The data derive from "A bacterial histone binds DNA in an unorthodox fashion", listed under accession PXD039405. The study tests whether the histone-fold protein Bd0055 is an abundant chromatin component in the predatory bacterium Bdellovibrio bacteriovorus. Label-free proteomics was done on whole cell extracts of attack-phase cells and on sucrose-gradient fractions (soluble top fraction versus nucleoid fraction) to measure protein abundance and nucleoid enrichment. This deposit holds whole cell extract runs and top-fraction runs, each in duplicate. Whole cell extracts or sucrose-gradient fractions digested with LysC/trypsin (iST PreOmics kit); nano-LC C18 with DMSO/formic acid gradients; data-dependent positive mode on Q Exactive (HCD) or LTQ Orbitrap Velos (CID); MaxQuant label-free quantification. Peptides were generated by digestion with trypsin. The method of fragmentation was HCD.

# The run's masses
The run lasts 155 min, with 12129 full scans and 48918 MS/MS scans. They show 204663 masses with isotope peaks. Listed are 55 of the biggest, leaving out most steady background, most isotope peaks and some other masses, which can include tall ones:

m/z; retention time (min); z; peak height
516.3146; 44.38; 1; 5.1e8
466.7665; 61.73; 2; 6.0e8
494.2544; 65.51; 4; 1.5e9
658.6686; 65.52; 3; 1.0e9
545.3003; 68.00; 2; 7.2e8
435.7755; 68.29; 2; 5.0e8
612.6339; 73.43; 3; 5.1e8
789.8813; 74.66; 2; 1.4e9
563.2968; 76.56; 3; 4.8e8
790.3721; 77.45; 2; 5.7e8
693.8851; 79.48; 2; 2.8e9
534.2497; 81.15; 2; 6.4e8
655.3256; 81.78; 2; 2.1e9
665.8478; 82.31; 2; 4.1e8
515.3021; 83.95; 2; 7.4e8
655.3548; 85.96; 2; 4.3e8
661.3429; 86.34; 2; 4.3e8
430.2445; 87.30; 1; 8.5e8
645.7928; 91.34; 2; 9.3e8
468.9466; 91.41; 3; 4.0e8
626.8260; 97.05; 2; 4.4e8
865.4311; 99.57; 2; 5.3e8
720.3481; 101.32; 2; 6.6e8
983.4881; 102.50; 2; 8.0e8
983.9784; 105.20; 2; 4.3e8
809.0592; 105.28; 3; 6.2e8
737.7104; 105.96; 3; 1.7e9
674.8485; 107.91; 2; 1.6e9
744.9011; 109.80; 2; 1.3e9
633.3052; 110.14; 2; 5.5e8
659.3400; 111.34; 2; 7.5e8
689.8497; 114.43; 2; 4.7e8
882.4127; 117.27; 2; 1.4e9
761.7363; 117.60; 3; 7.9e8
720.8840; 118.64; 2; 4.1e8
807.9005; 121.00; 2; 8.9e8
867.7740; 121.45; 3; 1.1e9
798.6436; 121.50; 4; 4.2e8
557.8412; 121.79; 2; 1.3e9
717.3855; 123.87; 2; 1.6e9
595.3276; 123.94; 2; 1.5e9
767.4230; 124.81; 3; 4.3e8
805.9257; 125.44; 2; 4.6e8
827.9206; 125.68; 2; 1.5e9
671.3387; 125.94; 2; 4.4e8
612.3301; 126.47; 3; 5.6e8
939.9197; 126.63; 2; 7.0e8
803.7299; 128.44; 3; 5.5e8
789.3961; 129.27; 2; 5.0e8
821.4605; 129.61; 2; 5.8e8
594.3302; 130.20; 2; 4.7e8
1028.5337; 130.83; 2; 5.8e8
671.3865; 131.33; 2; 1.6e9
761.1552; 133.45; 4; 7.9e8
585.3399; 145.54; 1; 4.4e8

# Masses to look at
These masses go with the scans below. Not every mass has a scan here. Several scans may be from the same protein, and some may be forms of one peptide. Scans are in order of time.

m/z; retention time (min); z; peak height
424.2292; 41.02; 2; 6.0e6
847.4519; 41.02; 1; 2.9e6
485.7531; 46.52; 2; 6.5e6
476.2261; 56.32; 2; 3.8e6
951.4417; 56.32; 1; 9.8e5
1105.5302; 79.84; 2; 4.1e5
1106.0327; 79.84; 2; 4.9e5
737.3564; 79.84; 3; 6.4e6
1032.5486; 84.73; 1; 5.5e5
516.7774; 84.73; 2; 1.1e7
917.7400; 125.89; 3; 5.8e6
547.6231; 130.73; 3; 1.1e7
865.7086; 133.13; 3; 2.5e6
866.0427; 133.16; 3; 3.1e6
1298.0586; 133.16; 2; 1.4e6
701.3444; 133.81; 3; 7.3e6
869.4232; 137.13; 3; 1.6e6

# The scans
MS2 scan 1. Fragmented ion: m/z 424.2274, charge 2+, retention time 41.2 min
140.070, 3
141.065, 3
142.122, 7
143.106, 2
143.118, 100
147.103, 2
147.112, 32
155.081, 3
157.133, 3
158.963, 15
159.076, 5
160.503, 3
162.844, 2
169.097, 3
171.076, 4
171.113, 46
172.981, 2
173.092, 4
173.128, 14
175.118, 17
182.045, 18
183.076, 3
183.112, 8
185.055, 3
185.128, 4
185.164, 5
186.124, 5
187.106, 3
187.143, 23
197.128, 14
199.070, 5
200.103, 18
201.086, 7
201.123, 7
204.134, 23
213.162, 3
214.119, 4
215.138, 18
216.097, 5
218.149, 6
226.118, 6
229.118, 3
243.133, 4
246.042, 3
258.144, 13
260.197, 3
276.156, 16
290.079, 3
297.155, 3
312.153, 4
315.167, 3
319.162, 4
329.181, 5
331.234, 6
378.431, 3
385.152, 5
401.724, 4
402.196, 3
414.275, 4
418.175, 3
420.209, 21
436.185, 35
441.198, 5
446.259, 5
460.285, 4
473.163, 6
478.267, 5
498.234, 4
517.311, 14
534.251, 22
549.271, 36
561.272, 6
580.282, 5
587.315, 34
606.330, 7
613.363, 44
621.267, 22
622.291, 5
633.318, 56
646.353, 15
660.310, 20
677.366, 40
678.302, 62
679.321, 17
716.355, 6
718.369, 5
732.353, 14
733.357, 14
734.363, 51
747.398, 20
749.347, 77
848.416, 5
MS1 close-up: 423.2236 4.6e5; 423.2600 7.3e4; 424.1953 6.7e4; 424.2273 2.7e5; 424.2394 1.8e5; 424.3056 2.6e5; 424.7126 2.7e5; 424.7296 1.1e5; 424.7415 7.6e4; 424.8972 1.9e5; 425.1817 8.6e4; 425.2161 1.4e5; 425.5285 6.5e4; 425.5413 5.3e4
Matched peaks: 147.112 = y1, 204.134 = y2, 319.162 = y3, 420.209 = y4, 534.251 = y5, 633.318 = y6, 734.363 = y7, 215.138 = b2, 186.124 = y2-H2O, 187.106 = y2-NH3, 402.196 = y4-H2O, 716.355 = y7-H2O, 197.128 = b2-H2O, 187.143 = a2, 297.155 = int(TVN-H2O), 315.167 = int(TVN)
Interpretation: ITVNTDGK
ID confidence: probable, 90%
Not ruled out: nothing close

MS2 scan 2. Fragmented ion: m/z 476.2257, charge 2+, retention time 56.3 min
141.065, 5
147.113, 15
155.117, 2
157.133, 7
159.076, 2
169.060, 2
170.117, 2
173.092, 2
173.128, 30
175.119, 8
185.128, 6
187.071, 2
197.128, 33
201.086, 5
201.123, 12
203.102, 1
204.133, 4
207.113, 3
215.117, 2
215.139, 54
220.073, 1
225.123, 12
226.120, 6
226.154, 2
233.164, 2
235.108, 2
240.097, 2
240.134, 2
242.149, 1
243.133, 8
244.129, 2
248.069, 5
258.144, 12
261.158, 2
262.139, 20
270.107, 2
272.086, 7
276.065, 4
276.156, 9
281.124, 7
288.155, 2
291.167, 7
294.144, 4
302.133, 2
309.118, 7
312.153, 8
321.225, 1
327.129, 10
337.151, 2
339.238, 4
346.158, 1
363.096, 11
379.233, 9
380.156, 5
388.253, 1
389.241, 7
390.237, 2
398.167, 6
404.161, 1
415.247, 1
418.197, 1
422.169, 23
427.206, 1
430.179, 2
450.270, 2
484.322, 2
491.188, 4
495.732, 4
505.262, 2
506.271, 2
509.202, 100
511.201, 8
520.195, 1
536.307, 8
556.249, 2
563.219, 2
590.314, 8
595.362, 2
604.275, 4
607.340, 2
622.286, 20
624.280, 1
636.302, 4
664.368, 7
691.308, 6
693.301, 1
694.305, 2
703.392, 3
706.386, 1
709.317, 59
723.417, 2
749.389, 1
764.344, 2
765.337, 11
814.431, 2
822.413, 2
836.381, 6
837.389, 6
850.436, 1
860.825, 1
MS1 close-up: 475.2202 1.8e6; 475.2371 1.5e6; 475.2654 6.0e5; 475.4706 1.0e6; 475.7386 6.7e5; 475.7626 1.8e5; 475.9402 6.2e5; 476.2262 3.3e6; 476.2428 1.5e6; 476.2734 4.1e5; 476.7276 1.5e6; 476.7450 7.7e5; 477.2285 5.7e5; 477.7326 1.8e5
Matched peaks: 147.113 = y1, 262.139 = y2, 422.169 = y3, 509.202 = y4, 622.286 = y5, 709.317 = y6, 243.133 = b2, 244.129 = y2-H2O, 404.161 = y3-H2O, 491.188 = y4-H2O, 604.275 = y5-H2O, 691.308 = y6-H2O, 346.158 = y6-H2O 2+, 225.123 = b2-H2O, 312.153 = b3-H2O, 215.139 = a2, 173.128 = int(LS-CO), 201.123 = int(LS), 220.073 = int(SC(+57.02)-CO), 248.069 = int(SC(+57.02)), 276.065 = int(C(+57.02)D), 288.155 = int(SLS), 363.096 = int(SC(+57.02)D)
Interpretation: ELSLSC(+57.02)DK
ID confidence: secure, 99%
Not ruled out: nothing close
Another precursor seems to contribute: SFTEAEIEPQAHEHDR, charge 4, m/z 474.72; its peaks: 175.119 = y1, 235.108 = b2, 427.206 = y3, 556.249 = y4, 693.301 = y5, 764.344 = y6

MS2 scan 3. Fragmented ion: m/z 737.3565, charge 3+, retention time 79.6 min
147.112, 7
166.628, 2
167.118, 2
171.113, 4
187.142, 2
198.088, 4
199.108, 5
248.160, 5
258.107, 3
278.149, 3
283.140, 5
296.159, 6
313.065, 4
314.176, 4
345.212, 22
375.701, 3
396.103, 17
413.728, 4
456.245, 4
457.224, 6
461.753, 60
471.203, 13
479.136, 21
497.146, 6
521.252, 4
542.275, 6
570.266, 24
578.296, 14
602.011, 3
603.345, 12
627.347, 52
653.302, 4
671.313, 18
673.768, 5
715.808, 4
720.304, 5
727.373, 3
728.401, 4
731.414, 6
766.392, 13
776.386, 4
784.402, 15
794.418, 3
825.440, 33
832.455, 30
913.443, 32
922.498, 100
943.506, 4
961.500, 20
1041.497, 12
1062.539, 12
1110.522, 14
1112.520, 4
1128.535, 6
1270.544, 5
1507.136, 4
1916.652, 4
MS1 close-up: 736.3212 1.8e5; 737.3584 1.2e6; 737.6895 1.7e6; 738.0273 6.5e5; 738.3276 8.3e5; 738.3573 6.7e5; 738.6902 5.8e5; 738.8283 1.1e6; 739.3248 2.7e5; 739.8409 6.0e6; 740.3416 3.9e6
Matched peaks: 147.112 = y1, 248.160 = y2, 345.212 = y3, 627.347 = y6, 314.176 = y6 2+, 825.440 = y8, 922.498 = y9, 461.753 = y9 2+, 471.203 = b4, 570.266 = b5, 671.313 = b6, 784.402 = b7, 913.443 = b8, 457.224 = b8 2+, 1041.497 = b9, 521.252 = b9 2+, 1128.535 = b10, 456.245 = y4-NH3, 653.302 = b6-H2O, 766.392 = b7-H2O, 1110.522 = b10-H2O, 1270.544 = b11-H2O, 542.275 = a5, 171.113 = int(PT-CO), 199.108 = int(PT), 258.107 = int(EQ), 278.149 = int(PPT-H2O), 283.140 = int(PGQ), 296.159 = int(PPT), 578.296 = int(PPTPGQ)
Interpretation: GEFHVTLEQSC(+57.02)PPTPGQPTK
ID confidence: secure, 99%
Not ruled out: nothing close

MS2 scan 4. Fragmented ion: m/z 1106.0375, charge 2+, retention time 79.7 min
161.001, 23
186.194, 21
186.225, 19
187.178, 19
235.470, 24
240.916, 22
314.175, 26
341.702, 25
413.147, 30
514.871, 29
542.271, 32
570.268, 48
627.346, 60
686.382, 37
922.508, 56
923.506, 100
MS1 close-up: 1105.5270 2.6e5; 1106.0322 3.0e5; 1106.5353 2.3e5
Matched peaks: 627.346 = y6, 922.508 = y9, 570.268 = b5, 542.271 = a5, 923.506 = y9 isotope
Interpretation: GEFHVTLEQSC(+57.02)PPTPGQPTK isolated at M+1
ID confidence: uncertain, 60%
Not ruled out: none of these, uncertain, 40%

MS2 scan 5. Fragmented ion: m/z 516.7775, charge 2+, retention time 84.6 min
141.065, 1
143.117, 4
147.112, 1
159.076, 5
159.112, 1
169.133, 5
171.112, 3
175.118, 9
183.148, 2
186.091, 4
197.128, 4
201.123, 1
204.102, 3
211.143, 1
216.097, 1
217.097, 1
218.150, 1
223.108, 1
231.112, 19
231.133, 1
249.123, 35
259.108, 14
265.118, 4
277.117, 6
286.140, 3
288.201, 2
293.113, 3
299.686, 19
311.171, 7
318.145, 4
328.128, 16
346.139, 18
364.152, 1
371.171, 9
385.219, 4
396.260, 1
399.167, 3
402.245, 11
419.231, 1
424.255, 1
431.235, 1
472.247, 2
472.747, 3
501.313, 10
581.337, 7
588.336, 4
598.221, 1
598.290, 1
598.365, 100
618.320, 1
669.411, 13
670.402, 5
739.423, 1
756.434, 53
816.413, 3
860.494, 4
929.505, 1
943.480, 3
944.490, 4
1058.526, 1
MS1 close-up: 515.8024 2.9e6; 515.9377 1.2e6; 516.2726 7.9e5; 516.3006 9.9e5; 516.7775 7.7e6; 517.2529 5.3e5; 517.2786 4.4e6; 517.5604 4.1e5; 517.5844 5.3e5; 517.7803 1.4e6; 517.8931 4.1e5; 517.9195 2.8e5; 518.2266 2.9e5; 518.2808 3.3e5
Matched peaks: 175.118 = y1, 288.201 = y2, 402.245 = y3, 501.313 = y4, 598.365 = y5, 299.686 = y5 2+, 756.434 = y7, 277.117 = b2, 364.152 = b3, 385.219 = y3-NH3, 581.337 = y5-NH3, 259.108 = b2-H2O, 346.139 = b3-H2O, 249.123 = a2, 141.065 = int(SA-H2O), 159.076 = int(SA), 169.133 = int(PV-CO), 197.128 = int(PV), 311.171 = int(PVN), 424.255 = int(PVNL)
Interpretation: EFSAPVNLR
ID confidence: secure, 99%
Not ruled out: nothing close

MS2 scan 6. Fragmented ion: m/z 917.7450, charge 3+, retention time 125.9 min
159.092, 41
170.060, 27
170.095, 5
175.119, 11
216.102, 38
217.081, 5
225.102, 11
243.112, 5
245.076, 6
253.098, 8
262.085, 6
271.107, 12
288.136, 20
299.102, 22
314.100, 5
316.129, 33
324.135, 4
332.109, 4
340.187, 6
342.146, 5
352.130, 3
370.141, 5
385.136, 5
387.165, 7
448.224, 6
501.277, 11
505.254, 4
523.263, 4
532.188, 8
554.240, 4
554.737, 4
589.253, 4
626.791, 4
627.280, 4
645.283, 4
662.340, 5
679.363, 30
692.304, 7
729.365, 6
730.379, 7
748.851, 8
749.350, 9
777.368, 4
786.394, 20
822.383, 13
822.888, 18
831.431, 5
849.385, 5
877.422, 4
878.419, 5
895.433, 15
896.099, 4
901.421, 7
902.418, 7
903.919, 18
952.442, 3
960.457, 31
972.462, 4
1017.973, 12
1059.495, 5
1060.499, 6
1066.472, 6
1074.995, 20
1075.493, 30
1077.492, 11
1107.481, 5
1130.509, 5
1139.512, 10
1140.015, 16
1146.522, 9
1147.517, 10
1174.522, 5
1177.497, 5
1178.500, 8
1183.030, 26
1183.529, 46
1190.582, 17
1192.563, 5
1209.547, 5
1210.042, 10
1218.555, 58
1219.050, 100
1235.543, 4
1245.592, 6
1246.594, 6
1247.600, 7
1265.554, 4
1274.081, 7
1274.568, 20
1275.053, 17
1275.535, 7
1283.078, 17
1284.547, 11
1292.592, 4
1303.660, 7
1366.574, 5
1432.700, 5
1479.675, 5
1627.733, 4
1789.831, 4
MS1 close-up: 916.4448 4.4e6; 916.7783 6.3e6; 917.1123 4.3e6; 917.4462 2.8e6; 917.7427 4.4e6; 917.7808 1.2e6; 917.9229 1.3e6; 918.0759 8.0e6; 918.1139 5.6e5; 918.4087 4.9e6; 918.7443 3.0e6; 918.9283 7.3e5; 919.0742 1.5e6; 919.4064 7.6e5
Matched peaks: 175.119 = y1, 679.363 = y5, 340.187 = y5 2+, 895.433 = y7, 448.224 = y7 2+, 626.791 = y10 2+, 692.304 = y11 2+, 748.851 = y12 2+, 822.383 = y13 2+, 903.919 = y14 2+, 960.457 = y15 2+, 1017.973 = y16 2+, 1074.995 = y17 2+, 1139.512 = y18 2+, 1183.030 = y19 2+, 1218.555 = y20 2+, 1283.078 = y21 2+, 316.129 = b2, 387.165 = b3, 1627.733 = b13, 662.340 = y5-NH3, 777.368 = y6-NH3, 877.422 = y7-H2O, 878.419 = y7-NH3, 1107.481 = y9-NH3, 554.240 = y9-NH3 2+, 1235.543 = y10-NH3, 1366.574 = y11-NH3, 1479.675 = y12-NH3, 1066.472 = y17-NH3 2+, 1130.509 = y18-H2O 2+, 1174.522 = y19-NH3 2+, 1209.547 = y20-H2O 2+, 1210.042 = y20-NH3 2+, 1274.081 = y21-H2O 2+, 1274.568 = y21-NH3 2+, 288.136 = a2, 217.081 = int(SE), 314.100 = int(DTD-H2O), 332.109 = int(DTD), 505.254 = int(SFNR), 159.092 = immonium W, 554.737 = y9-NH3 2+ isotope, 749.350 = y12 2+ isotope, 822.888 = y13 2+ isotope, 1075.493 = y17 2+ isotope, 1140.015 = y18 2+ isotope, 1183.529 = y19 2+ isotope, 1219.050 = y20 2+ isotope
Interpretation: WEASENDLYFLMQNDTDSFNRR
ID confidence: secure, 99%
Not ruled out: nothing close
Another precursor seems to contribute: NM(+15.99)ITGAAQMDGAILVVSSADGPMPQTR, charge 3, m/z 916.44; its peaks: 262.085 = b2, 501.277 = y4, 786.394 = y7, 901.421 = y8, 972.462 = y9, 1059.495 = y10, 1146.522 = y11, 1177.497 = b12, 1245.592 = y12

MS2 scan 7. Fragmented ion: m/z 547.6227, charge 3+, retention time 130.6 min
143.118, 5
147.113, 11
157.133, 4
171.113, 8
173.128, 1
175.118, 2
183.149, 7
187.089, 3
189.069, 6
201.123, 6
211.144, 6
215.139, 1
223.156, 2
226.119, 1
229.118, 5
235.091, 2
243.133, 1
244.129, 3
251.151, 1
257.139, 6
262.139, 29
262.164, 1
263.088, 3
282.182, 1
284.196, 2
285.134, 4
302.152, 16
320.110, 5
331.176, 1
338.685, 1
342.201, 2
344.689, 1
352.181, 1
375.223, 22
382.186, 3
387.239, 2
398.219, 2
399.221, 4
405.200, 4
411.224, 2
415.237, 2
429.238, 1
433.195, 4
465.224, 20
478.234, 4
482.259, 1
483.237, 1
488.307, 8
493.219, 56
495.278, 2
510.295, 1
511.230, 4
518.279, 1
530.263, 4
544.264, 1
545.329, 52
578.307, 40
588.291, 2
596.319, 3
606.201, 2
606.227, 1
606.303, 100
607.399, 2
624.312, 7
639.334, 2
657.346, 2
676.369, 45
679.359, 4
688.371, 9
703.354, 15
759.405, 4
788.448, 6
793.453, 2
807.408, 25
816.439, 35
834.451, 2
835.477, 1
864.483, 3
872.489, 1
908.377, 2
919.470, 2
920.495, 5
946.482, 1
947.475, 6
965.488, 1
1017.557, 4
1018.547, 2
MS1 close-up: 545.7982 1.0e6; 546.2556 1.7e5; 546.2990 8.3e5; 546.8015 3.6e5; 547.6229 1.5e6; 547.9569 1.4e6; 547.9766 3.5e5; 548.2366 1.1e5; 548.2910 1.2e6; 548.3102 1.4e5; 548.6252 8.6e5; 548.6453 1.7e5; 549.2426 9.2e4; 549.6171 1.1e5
Matched peaks: 147.113 = y1, 262.139 = y2, 375.223 = y3, 488.307 = y4, 545.329 = y5, 676.369 = y6, 338.685 = y6 2+, 807.408 = y7, 920.495 = y8, 511.230 = b4, 624.312 = b5, 834.451 = b7, 965.488 = b8, 244.129 = y2-H2O, 493.219 = b4-H2O, 606.303 = b5-H2O, 703.354 = b6-H2O, 352.181 = b6-H2O 2+, 816.439 = b7-H2O, 947.475 = b8-H2O, 483.237 = a4, 596.319 = a5, 143.118 = int(GL-CO), 171.113 = int(GL), 183.149 = int(IP-CO), 189.069 = int(MG), 201.123 = int(LD-CO), 211.144 = int(IP), 223.156 = int(HI-CO), 229.118 = int(LD), 235.091 = int(MM-CO), 251.151 = int(HI), 257.139 = int(FH-CO), 263.088 = int(MM), 284.196 = int(GLL), 285.134 = int(FH), 302.152 = int(MGL), 320.110 = int(MMG), 342.201 = int(LLD), 382.186 = int(PFH), 398.219 = int(FHI), 399.221 = int(GLLD), 415.237 = int(MGLL), 433.195 = int(LMMG)
Interpretation: EPFHIPLMMGLLDK
ID confidence: secure, 99%
Not ruled out: nothing close

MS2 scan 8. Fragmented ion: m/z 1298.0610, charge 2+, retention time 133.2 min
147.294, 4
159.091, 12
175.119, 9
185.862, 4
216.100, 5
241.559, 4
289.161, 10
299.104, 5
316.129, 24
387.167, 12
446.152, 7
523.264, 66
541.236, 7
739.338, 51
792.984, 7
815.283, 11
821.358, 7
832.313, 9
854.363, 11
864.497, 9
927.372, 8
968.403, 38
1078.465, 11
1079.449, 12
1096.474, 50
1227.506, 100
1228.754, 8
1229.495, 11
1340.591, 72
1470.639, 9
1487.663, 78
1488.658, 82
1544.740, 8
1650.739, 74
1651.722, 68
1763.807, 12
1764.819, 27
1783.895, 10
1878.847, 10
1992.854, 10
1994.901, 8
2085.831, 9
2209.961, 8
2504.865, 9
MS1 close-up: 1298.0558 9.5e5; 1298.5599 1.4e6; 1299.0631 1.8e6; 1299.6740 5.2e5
Against scan 6, the neutral mass is about 156.11 Da lighter. Recurring here: that scan's b2, b3 and y1. Shifted by that mass: scan 6's y5 to 523.264 (y4 here), y7 to 739.338 (y6 here).
Matched peaks: 175.119 = y1, 289.161 = y2, 523.264 = y4, 739.338 = y6, 854.363 = y7, 968.403 = y8, 1096.474 = y9, 1227.506 = y10, 1340.591 = y11, 1487.663 = y12, 1650.739 = y13, 1763.807 = y14, 1878.847 = y15, 316.129 = b2, 387.167 = b3, 832.313 = b7, 1078.465 = y9-H2O, 1079.449 = y9-NH3, 1470.639 = y12-NH3, 815.283 = b7-NH3, 446.152 = int(SEND), 159.091 = immonium W, 1488.658 = y12 isotope
Interpretation: WEASENDLYFLMQNDTDSFNR
ID confidence: secure, 99%
Not ruled out: nothing close

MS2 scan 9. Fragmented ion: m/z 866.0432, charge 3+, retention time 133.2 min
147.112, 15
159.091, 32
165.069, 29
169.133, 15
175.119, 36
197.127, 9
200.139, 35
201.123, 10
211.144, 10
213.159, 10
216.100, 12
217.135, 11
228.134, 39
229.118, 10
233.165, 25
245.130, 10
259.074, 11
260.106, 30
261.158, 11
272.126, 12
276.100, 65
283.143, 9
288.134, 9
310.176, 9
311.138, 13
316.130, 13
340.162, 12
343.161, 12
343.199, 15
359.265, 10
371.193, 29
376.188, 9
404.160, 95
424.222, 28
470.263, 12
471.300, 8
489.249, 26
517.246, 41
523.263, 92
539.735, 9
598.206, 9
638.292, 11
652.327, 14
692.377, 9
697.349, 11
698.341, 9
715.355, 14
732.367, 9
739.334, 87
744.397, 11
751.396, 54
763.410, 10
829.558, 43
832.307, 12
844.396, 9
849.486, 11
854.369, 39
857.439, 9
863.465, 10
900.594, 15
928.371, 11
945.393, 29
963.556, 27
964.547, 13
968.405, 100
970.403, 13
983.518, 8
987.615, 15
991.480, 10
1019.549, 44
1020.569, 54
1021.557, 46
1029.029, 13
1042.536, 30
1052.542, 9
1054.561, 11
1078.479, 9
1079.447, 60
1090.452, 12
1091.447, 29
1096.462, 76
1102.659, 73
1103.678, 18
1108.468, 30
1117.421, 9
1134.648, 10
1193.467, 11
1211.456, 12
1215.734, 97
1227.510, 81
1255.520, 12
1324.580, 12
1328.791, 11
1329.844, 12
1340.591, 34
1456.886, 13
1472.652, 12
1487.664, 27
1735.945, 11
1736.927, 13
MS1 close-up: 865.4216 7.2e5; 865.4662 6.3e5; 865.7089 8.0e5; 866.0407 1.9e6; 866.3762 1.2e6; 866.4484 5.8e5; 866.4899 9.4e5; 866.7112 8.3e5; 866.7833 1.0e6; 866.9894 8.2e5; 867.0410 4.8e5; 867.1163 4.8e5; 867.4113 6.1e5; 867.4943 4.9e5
Matched peaks: 175.119 = y1, 523.263 = y4, 638.292 = y5, 739.334 = y6, 854.369 = y7, 968.405 = y8, 1096.462 = y9, 1227.510 = y10, 1340.591 = y11, 1487.664 = y12, 316.130 = b2, 832.307 = b7, 945.393 = b8, 1108.468 = b9, 1255.520 = b10, 311.138 = y5-NH3 2+, 1079.447 = y9-NH3, 539.735 = y9-H2O 2+, 928.371 = b8-NH3, 1090.452 = b9-H2O, 1091.447 = b9-NH3, 288.134 = a2, 343.161 = int(NDL), 424.222 = int(LYF), 159.091 = immonium W
Interpretation: WEASENDLYFLMQNDTDSFNR isolated at M+1
ID confidence: secure, 99%
Not ruled out: nothing close

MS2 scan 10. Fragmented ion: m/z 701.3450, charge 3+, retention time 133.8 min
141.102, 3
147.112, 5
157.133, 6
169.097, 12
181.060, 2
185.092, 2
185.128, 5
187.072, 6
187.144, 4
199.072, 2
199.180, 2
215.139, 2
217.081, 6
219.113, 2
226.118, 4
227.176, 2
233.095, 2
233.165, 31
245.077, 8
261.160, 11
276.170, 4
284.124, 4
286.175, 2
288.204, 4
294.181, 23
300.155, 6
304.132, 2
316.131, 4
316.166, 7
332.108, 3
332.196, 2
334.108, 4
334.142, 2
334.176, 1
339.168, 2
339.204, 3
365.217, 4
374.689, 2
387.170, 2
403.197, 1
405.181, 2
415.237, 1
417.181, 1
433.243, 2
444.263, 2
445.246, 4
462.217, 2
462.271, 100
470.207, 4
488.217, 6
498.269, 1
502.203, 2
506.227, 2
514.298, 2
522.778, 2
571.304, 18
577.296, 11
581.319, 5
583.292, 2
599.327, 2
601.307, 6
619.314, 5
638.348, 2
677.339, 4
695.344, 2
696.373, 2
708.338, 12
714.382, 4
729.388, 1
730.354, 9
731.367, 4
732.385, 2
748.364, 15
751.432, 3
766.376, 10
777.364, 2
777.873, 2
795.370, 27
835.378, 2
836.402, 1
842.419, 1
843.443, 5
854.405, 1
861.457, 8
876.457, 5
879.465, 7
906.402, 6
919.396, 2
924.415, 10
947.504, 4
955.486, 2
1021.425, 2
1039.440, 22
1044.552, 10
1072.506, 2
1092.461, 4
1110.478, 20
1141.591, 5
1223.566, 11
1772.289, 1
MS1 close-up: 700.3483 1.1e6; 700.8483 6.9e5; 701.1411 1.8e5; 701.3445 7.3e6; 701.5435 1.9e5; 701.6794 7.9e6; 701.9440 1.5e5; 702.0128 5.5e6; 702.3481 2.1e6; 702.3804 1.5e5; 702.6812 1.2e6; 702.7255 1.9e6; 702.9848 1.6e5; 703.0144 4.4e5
Matched peaks: 147.112 = y1, 294.181 = y2, 365.217 = y3, 462.271 = y4, 577.296 = y5, 708.338 = y6, 795.370 = y7, 924.415 = y8, 1039.440 = y9, 1110.478 = y10, 1223.566 = y11, 261.160 = b2, 695.344 = b6, 766.376 = b7, 879.465 = b8, 276.170 = y2-H2O, 444.263 = y4-H2O, 777.364 = y7-H2O, 906.402 = y8-H2O, 1021.425 = y9-H2O, 1092.461 = y10-H2O, 445.246 = b4-H2O, 677.339 = b6-H2O, 748.364 = b7-H2O, 861.457 = b8-H2O, 233.165 = a2, 141.102 = int(PA-CO), 157.133 = int(AI-CO), 169.097 = int(PA), 185.128 = int(AI), 187.072 = int(AD), 187.144 = int(IT-CO), 199.072 = int(ES-H2O), 199.180 = int(IL-CO), 215.139 = int(IT), 217.081 = int(ES), 219.113 = int(AF), 227.176 = int(IL), 233.095 = int(TM), 245.077 = int(DE), 284.124 = int(DPA), 286.175 = int(TAI), 300.155 = int(LAD), 304.132 = int(MTA), 316.131 = int(TTM-H2O), 316.166 = int(PAF), 332.108 = int(DES), 334.108 = int(SMD), 334.142 = int(TTM), 405.181 = int(TMTA)
Interpretation: FITTMTAILADESMDPAFK
ID confidence: secure, 99%
Not ruled out: nothing close

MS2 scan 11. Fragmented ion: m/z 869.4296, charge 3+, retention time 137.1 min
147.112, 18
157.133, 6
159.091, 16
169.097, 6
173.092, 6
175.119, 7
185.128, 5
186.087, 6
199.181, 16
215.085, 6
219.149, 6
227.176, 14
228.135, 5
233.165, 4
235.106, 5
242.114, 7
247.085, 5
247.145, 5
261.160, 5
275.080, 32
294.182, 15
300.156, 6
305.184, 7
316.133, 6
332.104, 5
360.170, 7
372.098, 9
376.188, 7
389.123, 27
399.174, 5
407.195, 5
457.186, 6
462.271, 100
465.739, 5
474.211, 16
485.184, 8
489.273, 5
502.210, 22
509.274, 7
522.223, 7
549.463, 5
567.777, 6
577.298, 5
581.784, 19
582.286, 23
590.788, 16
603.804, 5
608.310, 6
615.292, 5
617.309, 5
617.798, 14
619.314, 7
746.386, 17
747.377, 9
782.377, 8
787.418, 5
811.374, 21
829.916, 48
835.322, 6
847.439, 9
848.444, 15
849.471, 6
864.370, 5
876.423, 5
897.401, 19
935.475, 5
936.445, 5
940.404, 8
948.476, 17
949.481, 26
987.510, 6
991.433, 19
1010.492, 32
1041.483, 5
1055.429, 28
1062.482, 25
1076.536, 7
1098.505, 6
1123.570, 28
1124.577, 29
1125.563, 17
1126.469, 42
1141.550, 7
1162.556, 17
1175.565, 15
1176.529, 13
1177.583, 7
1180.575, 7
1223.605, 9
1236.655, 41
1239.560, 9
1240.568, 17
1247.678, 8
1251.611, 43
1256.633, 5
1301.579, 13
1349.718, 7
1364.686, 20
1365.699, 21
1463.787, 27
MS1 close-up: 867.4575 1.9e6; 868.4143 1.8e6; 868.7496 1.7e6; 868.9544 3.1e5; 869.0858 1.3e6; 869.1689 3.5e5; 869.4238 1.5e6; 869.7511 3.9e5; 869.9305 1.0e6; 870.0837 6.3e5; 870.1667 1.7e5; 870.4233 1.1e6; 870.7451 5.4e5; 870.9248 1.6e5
Matched peaks: 147.112 = y1, 294.182 = y2, 462.271 = y4, 577.298 = y5, 811.374 = y7, 940.404 = y8, 1055.429 = y9, 1126.469 = y10, 1239.560 = y11, 746.386 = b6, 847.439 = b7, 948.476 = b8, 1180.575 = b10, 590.788 = b10 2+, 1251.611 = b11, 1364.686 = b12, 991.433 = y9-CH4SO, 1175.565 = y11-CH4SO, 235.106 = b4-NH3 2+, 615.292 = b5-H2O, 465.739 = b8-H2O 2+, 1062.482 = b9-NH3, 1162.556 = b10-H2O, 581.784 = b10-H2O 2+, 617.309 = b11-H2O 2+, 617.798 = b11-NH3 2+, 1223.605 = a11, 300.156 = int(LAD), 582.286 = b10-H2O 2+ isotope, 848.444 = b7 isotope, 949.481 = b8 isotope, 1240.568 = y11 isotope, 1365.699 = b12 isotope
Interpretation: VDDRFITTMTAILADESM(+15.99)DPAFK isolated at M+3
ID confidence: probable, 90%
Not ruled out: nothing close

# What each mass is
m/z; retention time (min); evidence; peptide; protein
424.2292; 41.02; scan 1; ITVNTDGK; pepN
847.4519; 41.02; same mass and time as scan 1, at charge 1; ITVNTDGK; pepN
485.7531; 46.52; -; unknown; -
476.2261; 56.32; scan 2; ELSLSC(+57.02)DK; pepN
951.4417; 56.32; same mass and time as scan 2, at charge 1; ELSLSC(+57.02)DK; pepN
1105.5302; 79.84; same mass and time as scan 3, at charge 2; GEFHVTLEQSC(+57.02)PPTPGQPTK; pepN
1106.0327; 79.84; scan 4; GEFHVTLEQSC(+57.02)PPTPGQPTK isolated at M+1 (uncertain); pepN, if the peptide is right
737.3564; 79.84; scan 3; GEFHVTLEQSC(+57.02)PPTPGQPTK; pepN
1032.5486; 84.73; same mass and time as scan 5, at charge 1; EFSAPVNLR; pepN
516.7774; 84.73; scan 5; EFSAPVNLR; pepN
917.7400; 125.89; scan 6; WEASENDLYFLMQNDTDSFNRR; pepN
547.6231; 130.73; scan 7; EPFHIPLMMGLLDK; pepN
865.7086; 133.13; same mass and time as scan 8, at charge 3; WEASENDLYFLMQNDTDSFNR; pepN
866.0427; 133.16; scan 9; WEASENDLYFLMQNDTDSFNR isolated at M+1; pepN
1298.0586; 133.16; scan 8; WEASENDLYFLMQNDTDSFNR; pepN
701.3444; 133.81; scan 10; FITTMTAILADESMDPAFK; pepN
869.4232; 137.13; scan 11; VDDRFITTMTAILADESM(+15.99)DPAFK isolated at M+3; pepN

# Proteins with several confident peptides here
- Scans 1, 2, 3, 5, 6, 7, 8, 9, 10 and 11: 9 peptides of Aminopeptidase N (pepN, Q6MK88). These scans cover residues 457-490, 494-509, 537-567 and 593-615 of its 873 residues. Scan 4 may belong here too.